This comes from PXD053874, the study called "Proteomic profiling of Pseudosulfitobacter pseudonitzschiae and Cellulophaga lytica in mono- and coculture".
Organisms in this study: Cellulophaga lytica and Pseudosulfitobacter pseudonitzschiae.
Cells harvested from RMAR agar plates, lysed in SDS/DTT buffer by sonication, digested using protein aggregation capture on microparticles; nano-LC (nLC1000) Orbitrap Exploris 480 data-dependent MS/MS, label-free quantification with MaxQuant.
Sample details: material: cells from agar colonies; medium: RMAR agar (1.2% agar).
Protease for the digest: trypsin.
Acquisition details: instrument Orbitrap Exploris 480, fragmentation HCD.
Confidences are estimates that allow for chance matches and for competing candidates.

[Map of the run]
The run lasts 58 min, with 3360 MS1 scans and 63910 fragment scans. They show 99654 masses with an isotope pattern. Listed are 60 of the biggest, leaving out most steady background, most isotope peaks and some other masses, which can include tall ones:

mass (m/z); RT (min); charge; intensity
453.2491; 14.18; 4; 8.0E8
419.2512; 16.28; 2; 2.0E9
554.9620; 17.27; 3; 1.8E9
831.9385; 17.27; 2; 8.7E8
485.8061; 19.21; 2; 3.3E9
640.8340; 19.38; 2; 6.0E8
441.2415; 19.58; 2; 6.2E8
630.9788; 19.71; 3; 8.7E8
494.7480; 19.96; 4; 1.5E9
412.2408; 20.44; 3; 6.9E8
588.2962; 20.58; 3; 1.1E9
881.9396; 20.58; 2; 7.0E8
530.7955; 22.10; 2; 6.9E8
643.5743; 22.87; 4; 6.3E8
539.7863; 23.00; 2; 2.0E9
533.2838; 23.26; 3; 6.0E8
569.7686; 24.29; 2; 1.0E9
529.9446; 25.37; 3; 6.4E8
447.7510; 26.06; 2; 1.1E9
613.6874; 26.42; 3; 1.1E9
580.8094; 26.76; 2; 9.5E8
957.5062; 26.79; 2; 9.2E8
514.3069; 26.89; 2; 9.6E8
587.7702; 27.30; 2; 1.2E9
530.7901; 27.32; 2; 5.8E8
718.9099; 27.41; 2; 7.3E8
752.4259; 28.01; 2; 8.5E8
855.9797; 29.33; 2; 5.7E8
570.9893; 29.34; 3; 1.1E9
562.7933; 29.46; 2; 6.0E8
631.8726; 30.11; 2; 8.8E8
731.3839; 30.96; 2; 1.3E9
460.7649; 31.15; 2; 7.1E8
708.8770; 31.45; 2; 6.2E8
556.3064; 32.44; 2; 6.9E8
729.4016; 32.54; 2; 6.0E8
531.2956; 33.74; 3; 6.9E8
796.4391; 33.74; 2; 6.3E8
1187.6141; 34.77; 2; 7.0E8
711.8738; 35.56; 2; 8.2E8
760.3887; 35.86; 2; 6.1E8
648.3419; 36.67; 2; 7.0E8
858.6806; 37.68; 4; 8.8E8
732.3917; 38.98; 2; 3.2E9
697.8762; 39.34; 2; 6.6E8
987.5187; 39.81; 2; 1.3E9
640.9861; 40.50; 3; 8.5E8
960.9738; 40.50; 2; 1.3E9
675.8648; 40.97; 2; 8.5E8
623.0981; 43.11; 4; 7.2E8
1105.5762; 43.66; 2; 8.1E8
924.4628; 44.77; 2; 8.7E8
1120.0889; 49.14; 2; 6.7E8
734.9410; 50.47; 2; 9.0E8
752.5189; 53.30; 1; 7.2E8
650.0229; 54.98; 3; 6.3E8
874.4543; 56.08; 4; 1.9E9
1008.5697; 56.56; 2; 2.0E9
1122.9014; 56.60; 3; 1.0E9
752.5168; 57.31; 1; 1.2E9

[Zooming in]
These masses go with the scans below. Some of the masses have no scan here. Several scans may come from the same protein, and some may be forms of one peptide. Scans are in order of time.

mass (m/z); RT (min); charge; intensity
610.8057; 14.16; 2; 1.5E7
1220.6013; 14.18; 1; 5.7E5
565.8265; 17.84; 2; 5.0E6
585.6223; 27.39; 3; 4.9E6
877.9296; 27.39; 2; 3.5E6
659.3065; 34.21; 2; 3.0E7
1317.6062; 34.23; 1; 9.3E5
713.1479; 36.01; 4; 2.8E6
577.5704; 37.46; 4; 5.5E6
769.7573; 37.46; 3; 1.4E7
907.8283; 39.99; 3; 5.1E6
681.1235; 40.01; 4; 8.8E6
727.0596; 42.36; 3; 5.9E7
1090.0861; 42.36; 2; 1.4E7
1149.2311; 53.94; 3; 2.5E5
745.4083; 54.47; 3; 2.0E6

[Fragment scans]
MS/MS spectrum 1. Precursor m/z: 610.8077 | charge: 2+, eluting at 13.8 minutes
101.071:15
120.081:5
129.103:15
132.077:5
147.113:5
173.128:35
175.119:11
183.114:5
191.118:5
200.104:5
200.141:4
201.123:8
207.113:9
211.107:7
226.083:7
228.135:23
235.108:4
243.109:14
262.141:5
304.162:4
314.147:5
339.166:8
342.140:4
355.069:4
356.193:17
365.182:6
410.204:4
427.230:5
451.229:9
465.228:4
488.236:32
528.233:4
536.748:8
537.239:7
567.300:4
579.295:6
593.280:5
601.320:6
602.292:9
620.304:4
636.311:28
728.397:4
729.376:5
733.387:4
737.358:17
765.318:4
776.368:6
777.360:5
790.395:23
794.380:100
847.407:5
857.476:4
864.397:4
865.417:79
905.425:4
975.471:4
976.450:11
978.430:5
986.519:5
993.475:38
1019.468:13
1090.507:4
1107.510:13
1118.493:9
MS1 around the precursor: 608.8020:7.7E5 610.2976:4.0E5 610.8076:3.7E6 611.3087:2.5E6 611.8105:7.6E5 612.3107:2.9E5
Marked peaks: 794.380 (y7); 865.417 (y8); 993.475 (y9); 488.236 (y9-H2O^2); 636.311 (y5); 228.135 (b2); 737.358 (y6); 356.193 (b3); 101.071 (Imm-Q); 243.109 (internal NQ); 1107.510 (y10); 976.450 (y9-NH3); 175.119 (y1); 451.229 (y3); 602.292 (precursor-NH3^2); 339.166 (b3-NH3); 211.107 (b2-NH3); 776.368 (y7-H2O); 579.295 (y4); 427.230 (b4); 200.104 (internal QA); 847.407 (y8-H2O); 314.147 (internal NQA); 120.081 (Imm-F); 777.360 (y7-NH3); 410.204 (b4-NH3); 200.141 (a2); 975.471 (y9-H2O); 304.162 (y2)
Candidate: INQAGTGQFER [0.99]
Source protein: FeS assembly protein SufB (Celly_1513, F0R9K5)
Probable co-eluting peptide: SINDPDLSSGSK [z=2] - 147.113 (y1); 201.123 (b2); 465.228 (y5); 790.395 (y8); 905.425 (y9); 1019.468 (y10)

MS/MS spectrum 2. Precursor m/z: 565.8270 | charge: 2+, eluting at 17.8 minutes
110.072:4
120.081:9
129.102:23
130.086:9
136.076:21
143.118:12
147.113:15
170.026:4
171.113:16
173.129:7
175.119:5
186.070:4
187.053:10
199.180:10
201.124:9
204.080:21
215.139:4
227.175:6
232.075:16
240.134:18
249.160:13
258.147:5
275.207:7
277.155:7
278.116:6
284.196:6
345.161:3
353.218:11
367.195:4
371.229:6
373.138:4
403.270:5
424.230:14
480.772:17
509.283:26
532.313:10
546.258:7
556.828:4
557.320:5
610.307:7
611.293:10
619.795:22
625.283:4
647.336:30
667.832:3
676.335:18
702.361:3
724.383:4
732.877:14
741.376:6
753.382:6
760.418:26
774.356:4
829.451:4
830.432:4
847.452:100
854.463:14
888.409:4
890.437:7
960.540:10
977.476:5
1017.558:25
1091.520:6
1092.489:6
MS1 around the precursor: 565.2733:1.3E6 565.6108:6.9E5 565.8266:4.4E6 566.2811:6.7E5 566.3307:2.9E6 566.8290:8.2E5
Marked peaks: 847.452 (y7); 647.336 (y5); 509.283 (y9^2); 760.418 (y6); 1017.558 (y9); 129.102 (y1-H2O); 240.134 (internal GIS-H2O); 480.772 (y8^2); 171.113 (b2); 147.113 (y1); 424.230 (y7^2); 143.118 (a2); 353.218 (b4-H2O); 532.313 (y4); 960.540 (y8); 201.124 (internal IS); 130.086 (y1-NH3); 275.207 (y2); 173.129 (internal IS-CO); 371.229 (b4); 284.196 (b3); 258.147 (internal GIS); 403.270 (y3); 830.432 (y7-NH3); 373.138 (internal DEQ)
Candidate: LGISIDEQKK [0.99]
Source protein: FeS assembly protein SufB (Celly_1513, F0R9K5)

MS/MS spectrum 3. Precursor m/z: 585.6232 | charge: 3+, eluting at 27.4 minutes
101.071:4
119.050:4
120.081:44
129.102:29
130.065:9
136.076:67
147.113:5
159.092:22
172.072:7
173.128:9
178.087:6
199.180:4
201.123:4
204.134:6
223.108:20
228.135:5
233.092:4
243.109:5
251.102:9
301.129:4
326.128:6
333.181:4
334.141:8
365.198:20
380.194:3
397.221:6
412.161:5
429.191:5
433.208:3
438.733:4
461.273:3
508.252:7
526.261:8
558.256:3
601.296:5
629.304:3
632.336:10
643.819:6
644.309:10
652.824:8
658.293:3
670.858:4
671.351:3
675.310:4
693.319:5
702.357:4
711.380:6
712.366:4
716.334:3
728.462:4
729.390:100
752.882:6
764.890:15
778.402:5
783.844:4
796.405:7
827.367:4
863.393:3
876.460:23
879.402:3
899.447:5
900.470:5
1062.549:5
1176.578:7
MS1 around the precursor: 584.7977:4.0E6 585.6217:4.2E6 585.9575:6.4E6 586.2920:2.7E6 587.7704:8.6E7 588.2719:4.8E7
Marked peaks: 729.390 (y7); 136.076 (Imm-Y); 120.081 (Imm-F); 129.102 (y1-H2O); 876.460 (y8); 159.092 (Imm-W); 223.108 (a2); 365.198 (y7^2); 632.336 (y6); 644.309 (y11-NH3^2); 173.128 (internal TV-CO); 251.102 (b2); 526.261 (internal PGNKE); 652.824 (y11^2); 334.141 (b3-H2O); 1176.578 (y10); 172.072 (internal GN); 796.405 (y14^2); 711.380 (y7-H2O); 204.134 (y2); 397.221 (internal PGNK); 752.882 (y13^2); 643.819 (y11-H2O^2); 1062.549 (y9); 693.319 (b6); 147.113 (y1); 429.191 (internal QNW); 228.135 (internal VQ); 243.109 (internal QN); 201.123 (internal TV); 712.366 (y7-NH3); 101.071 (Imm-Q); 702.357 (y12^2); 301.129 (internal NW); 438.733 (y8^2); 233.092 (b2-H2O); 333.181 (y3); 675.310 (b6-H2O); 879.402 (b7); 433.208 (b4-H2O); 461.273 (y4)
Candidate: YSTVQNWFPGNKEGK [0.99]
Source protein: FeS assembly protein SufB (Celly_1513, F0R9K5)

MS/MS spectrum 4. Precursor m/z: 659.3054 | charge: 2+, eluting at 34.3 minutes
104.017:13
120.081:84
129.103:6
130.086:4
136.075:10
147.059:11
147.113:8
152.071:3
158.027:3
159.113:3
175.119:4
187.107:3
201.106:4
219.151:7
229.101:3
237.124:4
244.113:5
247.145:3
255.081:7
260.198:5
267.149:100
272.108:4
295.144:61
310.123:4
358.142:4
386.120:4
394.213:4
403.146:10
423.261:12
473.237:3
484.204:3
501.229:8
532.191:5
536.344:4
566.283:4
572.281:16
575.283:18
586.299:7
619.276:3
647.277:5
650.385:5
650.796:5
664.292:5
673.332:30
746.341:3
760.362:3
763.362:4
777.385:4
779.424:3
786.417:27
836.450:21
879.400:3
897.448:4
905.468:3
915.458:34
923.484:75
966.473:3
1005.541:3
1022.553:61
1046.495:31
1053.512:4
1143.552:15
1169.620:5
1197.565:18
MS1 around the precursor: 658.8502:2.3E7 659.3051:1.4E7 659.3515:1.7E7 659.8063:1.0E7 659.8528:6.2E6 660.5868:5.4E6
Marked peaks: 120.081 (Imm-F); 915.458 (y7); 1046.495 (y8); 673.332 (y5); 786.417 (y6); 572.281 (y9^2); 1143.552 (y9); 147.059 (a1); 403.146 (b3); 136.075 (Imm-Y); 586.299 (y4); 244.113 (a2); 532.191 (b4); 650.796 (precursor-NH3^2); 272.108 (b2); 175.119 (y1); 358.142 (internal PME); 897.448 (y7-H2O)
Candidate: C[+71.0371]PMELSTYFR [0.90]
Source protein: FeS assembly protein SufB (Celly_1513, F0R9K5)
Probable co-eluting peptide: FFVSGENLYLK [z=2] - 147.113 (y1); 260.198 (y2); 295.144 (b2); 394.213 (b3); 423.261 (y3); 536.344 (y4); 650.385 (y5); 836.450 (y7); 923.484 (y8); 1022.553 (y9); 1169.620 (y10)

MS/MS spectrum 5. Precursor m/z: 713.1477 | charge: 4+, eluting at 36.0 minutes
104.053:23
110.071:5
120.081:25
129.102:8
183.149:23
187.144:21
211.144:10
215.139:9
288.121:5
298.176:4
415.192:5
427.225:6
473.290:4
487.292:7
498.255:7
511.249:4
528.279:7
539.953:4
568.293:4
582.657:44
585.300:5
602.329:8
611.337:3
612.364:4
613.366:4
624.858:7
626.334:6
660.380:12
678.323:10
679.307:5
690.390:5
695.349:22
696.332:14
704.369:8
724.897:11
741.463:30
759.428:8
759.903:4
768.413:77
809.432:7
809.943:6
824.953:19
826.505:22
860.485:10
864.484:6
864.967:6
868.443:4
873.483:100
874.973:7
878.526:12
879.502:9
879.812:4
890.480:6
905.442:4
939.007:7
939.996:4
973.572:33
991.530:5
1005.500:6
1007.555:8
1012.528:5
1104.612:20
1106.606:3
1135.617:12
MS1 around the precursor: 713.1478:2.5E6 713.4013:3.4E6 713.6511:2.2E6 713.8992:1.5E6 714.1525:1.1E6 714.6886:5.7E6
Marked peaks: 873.483 (y15^2); 768.413 (y13^2); 582.657 (y15^3); 973.572 (b9); 741.463 (y6); 120.081 (Imm-F); 104.053 (Imm-M); 183.149 (internal PI-CO); 826.505 (b8); 187.144 (a2); 1104.612 (b10); 824.953 (y14^2); 878.526 (y7); 1135.617 (y9); 660.380 (y11^2); 724.897 (y12^2); 211.144 (internal PI); 215.139 (b2); 129.102 (y1-H2O); 1007.555 (y8); 939.007 (y16^2); 624.858 (y10^2); 498.255 (internal PISEA); 487.292 (b9^2); 864.967 (y15-NH3^2); 864.484 (y15-H2O^2); 626.334 (y16^3); 1012.528 (y17^2); 110.071 (Imm-H); 288.121 (internal SEA); 759.903 (y13-NH3^2); 298.176 (internal PIS); 611.337 (internal PISEAI)
Candidate: TLAEKGIIFMPISEAIQEHPELVRK [0.99]
Source protein: FeS assembly protein SufB (Celly_1513, F0R9K5)

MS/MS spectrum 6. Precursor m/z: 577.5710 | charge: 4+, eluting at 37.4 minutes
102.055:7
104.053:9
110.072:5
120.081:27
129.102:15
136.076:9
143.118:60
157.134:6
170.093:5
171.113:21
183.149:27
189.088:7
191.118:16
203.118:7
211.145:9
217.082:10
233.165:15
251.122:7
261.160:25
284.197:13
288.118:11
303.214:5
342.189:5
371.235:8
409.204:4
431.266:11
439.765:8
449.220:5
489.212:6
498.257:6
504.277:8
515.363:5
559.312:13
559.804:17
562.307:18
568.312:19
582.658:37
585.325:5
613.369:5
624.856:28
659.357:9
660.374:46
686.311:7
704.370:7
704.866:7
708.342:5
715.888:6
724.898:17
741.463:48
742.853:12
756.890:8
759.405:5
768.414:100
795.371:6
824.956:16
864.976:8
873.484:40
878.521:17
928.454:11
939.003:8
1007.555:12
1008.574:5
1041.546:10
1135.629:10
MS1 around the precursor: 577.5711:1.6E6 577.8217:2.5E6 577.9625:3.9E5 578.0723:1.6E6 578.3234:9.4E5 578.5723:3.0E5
Against scan 5, this peptide measures about 542.31 Da lighter. The peaks in common include that scan's y10^2, y11^2, y12^2, y13^2, y14^2, y15^2, y15^3 and y16^2. Moved by the same mass: scan 5's b8 to 284.197 (b3 here), b9 to 431.266 (b4 here), b10 to 562.307 (b5 here).
Marked peaks: 768.414 (y13^2); 143.118 (a2); 741.463 (y6); 660.374 (y11^2); 873.484 (y15^2); 582.658 (y15^3); 624.856 (y10^2); 183.149 (internal PI-CO); 120.081 (Imm-F); 261.160 (internal IF); 171.113 (b2); 568.312 (y9^2); 562.307 (b5); 878.521 (y7); 559.804 (y9-NH3^2); 724.898 (y12^2); 824.956 (y14^2); 233.165 (internal IF-CO); 129.102 (y1-H2O); 284.197 (b3); 559.312 (y9-H2O^2); 288.118 (internal SEA); 431.266 (b4); 1135.629 (y9); 1041.546 (b10-H2O); 217.082 (internal SE); 211.145 (internal PI); 104.053 (Imm-M); 659.357 (b6); 864.976 (y15-NH3^2); 439.765 (y7^2); 371.235 (y6^2); 939.003 (y16^2); 189.088 (internal SE-CO); 102.055 (Imm-E); 715.888 (y12-H2O^2); 498.257 (internal PISEA); 759.405 (y13-H2O^2); 110.072 (Imm-H); 303.214 (y2); 515.363 (y4)
Candidate: GIIFMPISEAIQEHPELVRK [0.99]
Source protein: FeS assembly protein SufB (Celly_1513, F0R9K5)

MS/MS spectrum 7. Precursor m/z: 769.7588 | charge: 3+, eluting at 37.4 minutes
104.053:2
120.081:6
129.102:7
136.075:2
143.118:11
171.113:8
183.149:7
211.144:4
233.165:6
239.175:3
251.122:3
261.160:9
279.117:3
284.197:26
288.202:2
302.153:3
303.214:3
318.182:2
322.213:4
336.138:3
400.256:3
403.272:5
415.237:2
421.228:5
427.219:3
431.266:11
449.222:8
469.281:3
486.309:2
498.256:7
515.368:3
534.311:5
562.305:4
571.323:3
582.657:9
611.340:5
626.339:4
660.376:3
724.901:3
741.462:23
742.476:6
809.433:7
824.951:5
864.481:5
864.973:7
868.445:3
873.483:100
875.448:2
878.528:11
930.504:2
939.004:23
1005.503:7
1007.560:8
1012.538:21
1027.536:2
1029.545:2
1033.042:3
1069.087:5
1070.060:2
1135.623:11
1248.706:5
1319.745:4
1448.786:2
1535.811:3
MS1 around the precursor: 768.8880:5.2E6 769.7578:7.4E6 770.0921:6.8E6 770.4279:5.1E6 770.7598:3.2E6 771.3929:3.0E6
Same neutral mass as scan 6, in a different charge state and at about the same time. Shared peaks include that scan's y6, y7, y9, y11^2, y12^2, y14^2, y15^2 and y16^2.
Marked peaks: 873.483 (y15^2); 284.197 (b3); 939.004 (y16^2); 741.462 (y6); 1012.538 (y17^2); 431.266 (b4); 878.528 (y7); 143.118 (a2); 1135.623 (y9); 261.160 (internal IF); 171.113 (b2); 1007.560 (y8); 129.102 (y1-H2O); 183.149 (internal PI-CO); 498.256 (internal PISEA); 864.973 (y15-NH3^2); 233.165 (internal IF-CO); 120.081 (Imm-F); 534.311 (a5); 1248.706 (y10); 824.951 (y14^2); 403.272 (a4); 1069.087 (y18^2); 611.340 (internal PISEAI); 864.481 (y15-H2O^2); 562.305 (b5); 1319.745 (y11); 211.144 (internal PI); 1535.811 (y13); 251.122 (internal FM-CO); 660.376 (y11^2); 427.219 (internal PISE); 303.214 (y2); 724.901 (y12^2); 515.368 (y4); 279.117 (internal FM); 104.053 (Imm-M); 1448.786 (y12)
Candidate: GIIFMPISEAIQEHPELVRK [0.99]
Source protein: FeS assembly protein SufB (Celly_1513, F0R9K5)

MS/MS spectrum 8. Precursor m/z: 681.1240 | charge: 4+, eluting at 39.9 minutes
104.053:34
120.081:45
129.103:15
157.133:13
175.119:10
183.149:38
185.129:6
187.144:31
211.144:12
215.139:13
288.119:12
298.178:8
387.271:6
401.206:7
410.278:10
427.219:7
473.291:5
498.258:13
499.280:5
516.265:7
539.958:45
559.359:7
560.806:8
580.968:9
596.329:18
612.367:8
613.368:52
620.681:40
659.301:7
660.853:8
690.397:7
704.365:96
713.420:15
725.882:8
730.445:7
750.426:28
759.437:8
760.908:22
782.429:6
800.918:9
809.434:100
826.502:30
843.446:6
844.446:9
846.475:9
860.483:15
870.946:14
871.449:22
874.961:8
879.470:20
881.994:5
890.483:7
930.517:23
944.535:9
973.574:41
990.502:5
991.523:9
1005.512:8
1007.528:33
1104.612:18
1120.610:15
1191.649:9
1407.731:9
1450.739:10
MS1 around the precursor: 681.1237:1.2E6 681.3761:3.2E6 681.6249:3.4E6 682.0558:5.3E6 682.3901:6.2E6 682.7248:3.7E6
Relative to scan 5, this peptide measures about 128.09 Da lighter. Recurring here: that scan's b2, b8, b9 and b10. Moved by the same mass, divided by the ion's charge: scan 5's y6 to 613.368 (y5 here), y7 to 750.426 (y6 here), y8 to 879.470 (y7 here), y9 to 1007.528 (y8 here), y10^2 to 560.806 (y9^2 here).
Marked peaks: 809.434 (y14^2); 704.365 (y12^2); 613.368 (y5); 539.958 (y14^3); 120.081 (Imm-F); 973.574 (b9); 183.149 (internal PI-CO); 104.053 (Imm-M); 1007.528 (y8); 187.144 (a2); 826.502 (b8); 750.426 (y6); 760.908 (y13^2); 879.470 (y7); 1104.612 (b10); 596.329 (y10^2); 713.420 (b7); 1120.610 (y9); 215.139 (b2); 498.258 (internal PISEA); 157.133 (internal LA-CO); 211.144 (internal PI); 288.119 (internal SEA); 175.119 (y1); 1407.731 (y12); 1191.649 (y10); 800.918 (y14-NH3^2); 874.961 (y15^2); 560.806 (y9^2); 298.178 (internal PIS); 660.853 (y11^2); 427.219 (internal PISE); 401.206 (internal ISEA); 387.271 (y3); 185.129 (internal LA); 990.502 (y8-NH3)
Candidate: TLAEKGIIFMPISEAIQEHPELVR [0.99]
Source protein: FeS assembly protein SufB (Celly_1513, F0R9K5)

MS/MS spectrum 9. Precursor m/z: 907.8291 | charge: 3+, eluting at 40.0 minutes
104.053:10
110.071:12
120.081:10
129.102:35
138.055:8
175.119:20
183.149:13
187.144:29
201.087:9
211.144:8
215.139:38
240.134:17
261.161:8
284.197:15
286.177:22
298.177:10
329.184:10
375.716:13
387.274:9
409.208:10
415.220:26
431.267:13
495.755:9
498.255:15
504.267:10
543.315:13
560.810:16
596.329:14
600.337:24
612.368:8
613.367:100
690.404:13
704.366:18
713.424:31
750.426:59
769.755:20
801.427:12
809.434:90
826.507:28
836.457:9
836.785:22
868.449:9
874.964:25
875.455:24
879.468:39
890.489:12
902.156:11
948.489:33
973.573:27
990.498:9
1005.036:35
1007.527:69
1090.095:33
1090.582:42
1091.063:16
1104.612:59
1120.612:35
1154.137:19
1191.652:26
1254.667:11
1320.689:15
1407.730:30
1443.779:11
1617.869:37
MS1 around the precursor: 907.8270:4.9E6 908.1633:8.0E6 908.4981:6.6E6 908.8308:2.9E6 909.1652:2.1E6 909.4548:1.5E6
Same neutral mass as scan 8, at another charge and at about the same time. Recurring here: that scan's y9, y9^2, y10, y10^2, y12, y12^2, y14^2 and y15^2.
Marked peaks: 613.367 (y5); 809.434 (y14^2); 1007.527 (y8); 750.426 (y6); 1104.612 (b10); 879.468 (y7); 215.139 (b2); 1617.869 (y14); 1120.612 (y9); 1005.036 (y17^2); 948.489 (y16^2); 1090.095 (y19^2); 713.424 (b7); 1407.730 (y12); 187.144 (a2); 826.507 (b8); 973.573 (b9); 1191.652 (y10); 415.220 (b4); 874.964 (y15^2); 600.337 (b6); 286.177 (b3); 175.119 (y1); 1154.137 (y20^2); 704.366 (y12^2); 560.810 (y9^2); 1320.689 (y11); 284.197 (internal GII); 498.255 (internal PISEA); 596.329 (y10^2); 543.315 (b5); 183.149 (internal PI-CO); 375.716 (y6^2); 431.267 (internal GIIF); 801.427 (b15^2); 110.071 (Imm-H); 902.156 (precursor-NH3^3); 120.081 (Imm-F); 298.177 (internal PIS); 104.053 (Imm-M); 504.267 (y8^2); 329.184 (internal AEK); 201.087 (internal AE); 990.498 (y8-NH3); 495.755 (y8-NH3^2); 387.274 (y3); 261.161 (internal IF); 211.144 (internal PI)
Candidate: TLAEKGIIFMPISEAIQEHPELVR [0.99]
Source protein: FeS assembly protein SufB (Celly_1513, F0R9K5)

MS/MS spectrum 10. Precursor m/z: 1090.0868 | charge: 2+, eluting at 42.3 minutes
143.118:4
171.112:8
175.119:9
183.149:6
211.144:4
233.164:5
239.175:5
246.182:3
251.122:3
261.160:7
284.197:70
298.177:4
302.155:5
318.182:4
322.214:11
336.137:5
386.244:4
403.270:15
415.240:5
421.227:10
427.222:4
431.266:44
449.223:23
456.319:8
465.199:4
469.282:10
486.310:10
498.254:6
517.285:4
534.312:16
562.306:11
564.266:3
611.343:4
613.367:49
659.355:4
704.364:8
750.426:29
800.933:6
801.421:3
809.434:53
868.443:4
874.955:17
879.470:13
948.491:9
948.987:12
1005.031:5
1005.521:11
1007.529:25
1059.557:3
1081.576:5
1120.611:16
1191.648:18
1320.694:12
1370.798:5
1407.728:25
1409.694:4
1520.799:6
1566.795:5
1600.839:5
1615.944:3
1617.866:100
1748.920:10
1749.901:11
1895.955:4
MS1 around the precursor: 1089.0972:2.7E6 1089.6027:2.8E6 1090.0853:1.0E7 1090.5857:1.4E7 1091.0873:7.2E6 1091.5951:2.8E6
Compared with scan 7, the neutral mass is about 128.10 Da lighter. The peaks in common include that scan's b2, b3, b4 and b5. Shifted by that mass: that scan's y2 to 175.119 (y1 here), y6 to 613.367 (y5 here), y7 to 750.426 (y6 here), y8 to 879.470 (y7 here), y9 to 1007.529 (y8 here).
Marked peaks: 1617.866 (y14); 284.197 (b3); 809.434 (y14^2); 613.367 (y5); 431.266 (b4); 750.426 (y6); 1407.728 (y12); 1007.529 (y8); 1191.648 (y10); 874.955 (y15^2); 1120.611 (y9); 534.312 (a5); 403.270 (a4); 879.470 (y7); 948.987 (y16^2 13C); 1320.694 (y11); 562.306 (b5); 948.491 (y16^2); 175.119 (y1); 704.364 (y12^2); 171.112 (b2); 261.160 (internal IF); 498.254 (internal PISEA); 1520.799 (y13); 183.149 (internal PI-CO); 1566.795 (b14); 1005.031 (y17^2); 233.164 (internal IF-CO); 1081.576 (precursor-NH3^2); 1600.839 (y14-NH3); 427.222 (internal PISE); 1895.955 (y16); 611.343 (internal PISEAI); 143.118 (a2); 211.144 (internal PI); 659.355 (b6); 298.177 (internal PIS); 1059.557 (b10)
Candidate: GIIFMPISEAIQEHPELVR [0.99]
Source protein: FeS assembly protein SufB (Celly_1513, F0R9K5)

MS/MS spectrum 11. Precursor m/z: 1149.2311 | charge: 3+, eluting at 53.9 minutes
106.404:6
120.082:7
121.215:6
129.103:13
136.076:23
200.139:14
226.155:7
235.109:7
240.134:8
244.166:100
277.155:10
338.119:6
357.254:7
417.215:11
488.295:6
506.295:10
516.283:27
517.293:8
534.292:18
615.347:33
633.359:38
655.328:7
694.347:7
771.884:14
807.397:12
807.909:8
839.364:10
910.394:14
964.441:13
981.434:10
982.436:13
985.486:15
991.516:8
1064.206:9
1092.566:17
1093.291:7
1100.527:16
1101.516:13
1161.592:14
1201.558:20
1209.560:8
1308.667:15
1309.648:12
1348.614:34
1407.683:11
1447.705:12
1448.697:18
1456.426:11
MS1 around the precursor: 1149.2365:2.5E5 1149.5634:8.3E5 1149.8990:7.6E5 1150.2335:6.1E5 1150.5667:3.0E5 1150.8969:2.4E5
Marked peaks: 244.166 (y2); 633.359 (b6); 1348.614 (y11); 615.347 (b6-H2O); 516.283 (b5-H2O); 136.076 (Imm-Y); 1201.558 (y10); 534.292 (b5); 1448.697 (y12 13C); 1100.527 (y9); 1308.667 (b12); 985.486 (y8); 1161.592 (b11); 129.103 (y1-H2O); 1447.705 (y12); 417.215 (b4-H2O); 277.155 (b2); 506.295 (a5); 120.082 (Imm-F); 357.254 (y3); 694.347 (y5); 235.109 (internal YA); 226.155 (y2-H2O); 338.119 (internal C[+71.0371]Y)
Candidate: YLGTVVPTTDNFYAALNSAVFTDGSFC[+71.0371]YIPK [0.90]
Source protein: FeS assembly protein SufB (Celly_1513, F0R9K5)

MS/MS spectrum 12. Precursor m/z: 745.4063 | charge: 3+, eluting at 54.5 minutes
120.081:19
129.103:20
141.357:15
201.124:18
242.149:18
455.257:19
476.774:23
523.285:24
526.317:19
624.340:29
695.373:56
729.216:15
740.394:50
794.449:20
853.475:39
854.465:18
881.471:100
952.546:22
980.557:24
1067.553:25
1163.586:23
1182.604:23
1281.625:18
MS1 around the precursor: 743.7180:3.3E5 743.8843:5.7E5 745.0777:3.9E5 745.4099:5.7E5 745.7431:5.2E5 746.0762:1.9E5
Marked peaks: 881.471 (y8); 695.373 (y6); 740.394 (b7); 853.475 (b8); 624.340 (y5); 1067.553 (y10); 980.557 (y9); 523.285 (y4); 1182.604 (y11); 952.546 (b9); 129.103 (y1-H2O); 794.449 (y7); 120.081 (Imm-F); 455.257 (b4); 854.465 (y16^2); 242.149 (b2)
Candidate: LQNVAVDIVVDSVSVATTFQK isolated at M+1 [0.90]
Source protein: FeS assembly protein SufB (Celly_1513, F0R9K5)

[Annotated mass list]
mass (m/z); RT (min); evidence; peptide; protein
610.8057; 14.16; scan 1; INQAGTGQFER; FeS assembly protein SufB (F0R9K5)
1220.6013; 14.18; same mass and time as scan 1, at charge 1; INQAGTGQFER; FeS assembly protein SufB (F0R9K5)
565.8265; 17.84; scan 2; LGISIDEQKK; FeS assembly protein SufB (F0R9K5)
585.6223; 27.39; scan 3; YSTVQNWFPGNKEGK; FeS assembly protein SufB (F0R9K5)
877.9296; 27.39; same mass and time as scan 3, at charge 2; YSTVQNWFPGNKEGK; FeS assembly protein SufB (F0R9K5)
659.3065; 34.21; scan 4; C[+71.0371]PMELSTYFR; FeS assembly protein SufB (F0R9K5)
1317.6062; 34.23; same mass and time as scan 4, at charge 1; C[+71.0371]PMELSTYFR; FeS assembly protein SufB (F0R9K5)
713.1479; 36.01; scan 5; TLAEKGIIFMPISEAIQEHPELVRK; FeS assembly protein SufB (F0R9K5)
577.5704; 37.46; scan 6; GIIFMPISEAIQEHPELVRK; FeS assembly protein SufB (F0R9K5)
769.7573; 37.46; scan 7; GIIFMPISEAIQEHPELVRK; FeS assembly protein SufB (F0R9K5)
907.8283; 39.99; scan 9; TLAEKGIIFMPISEAIQEHPELVR; FeS assembly protein SufB (F0R9K5)
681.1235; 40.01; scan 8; TLAEKGIIFMPISEAIQEHPELVR; FeS assembly protein SufB (F0R9K5)
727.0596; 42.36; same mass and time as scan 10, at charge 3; GIIFMPISEAIQEHPELVR; FeS assembly protein SufB (F0R9K5)
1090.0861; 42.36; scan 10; GIIFMPISEAIQEHPELVR; FeS assembly protein SufB (F0R9K5)
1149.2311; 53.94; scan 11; YLGTVVPTTDNFYAALNSAVFTDGSFC[+71.0371]YIPK; FeS assembly protein SufB (F0R9K5)
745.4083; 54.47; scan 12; LQNVAVDIVVDSVSVATTFQK isolated at M+1; FeS assembly protein SufB (F0R9K5)

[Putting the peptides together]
- Scans 1, 2, 3, 4, 5, 6, 7, 8, 9, 10, 11 and 12: 10 peptides of FeS assembly protein SufB (Celly_1513, F0R9K5). These scans cover residues 113-199, 203-223 and 267-281 of its 481 residues.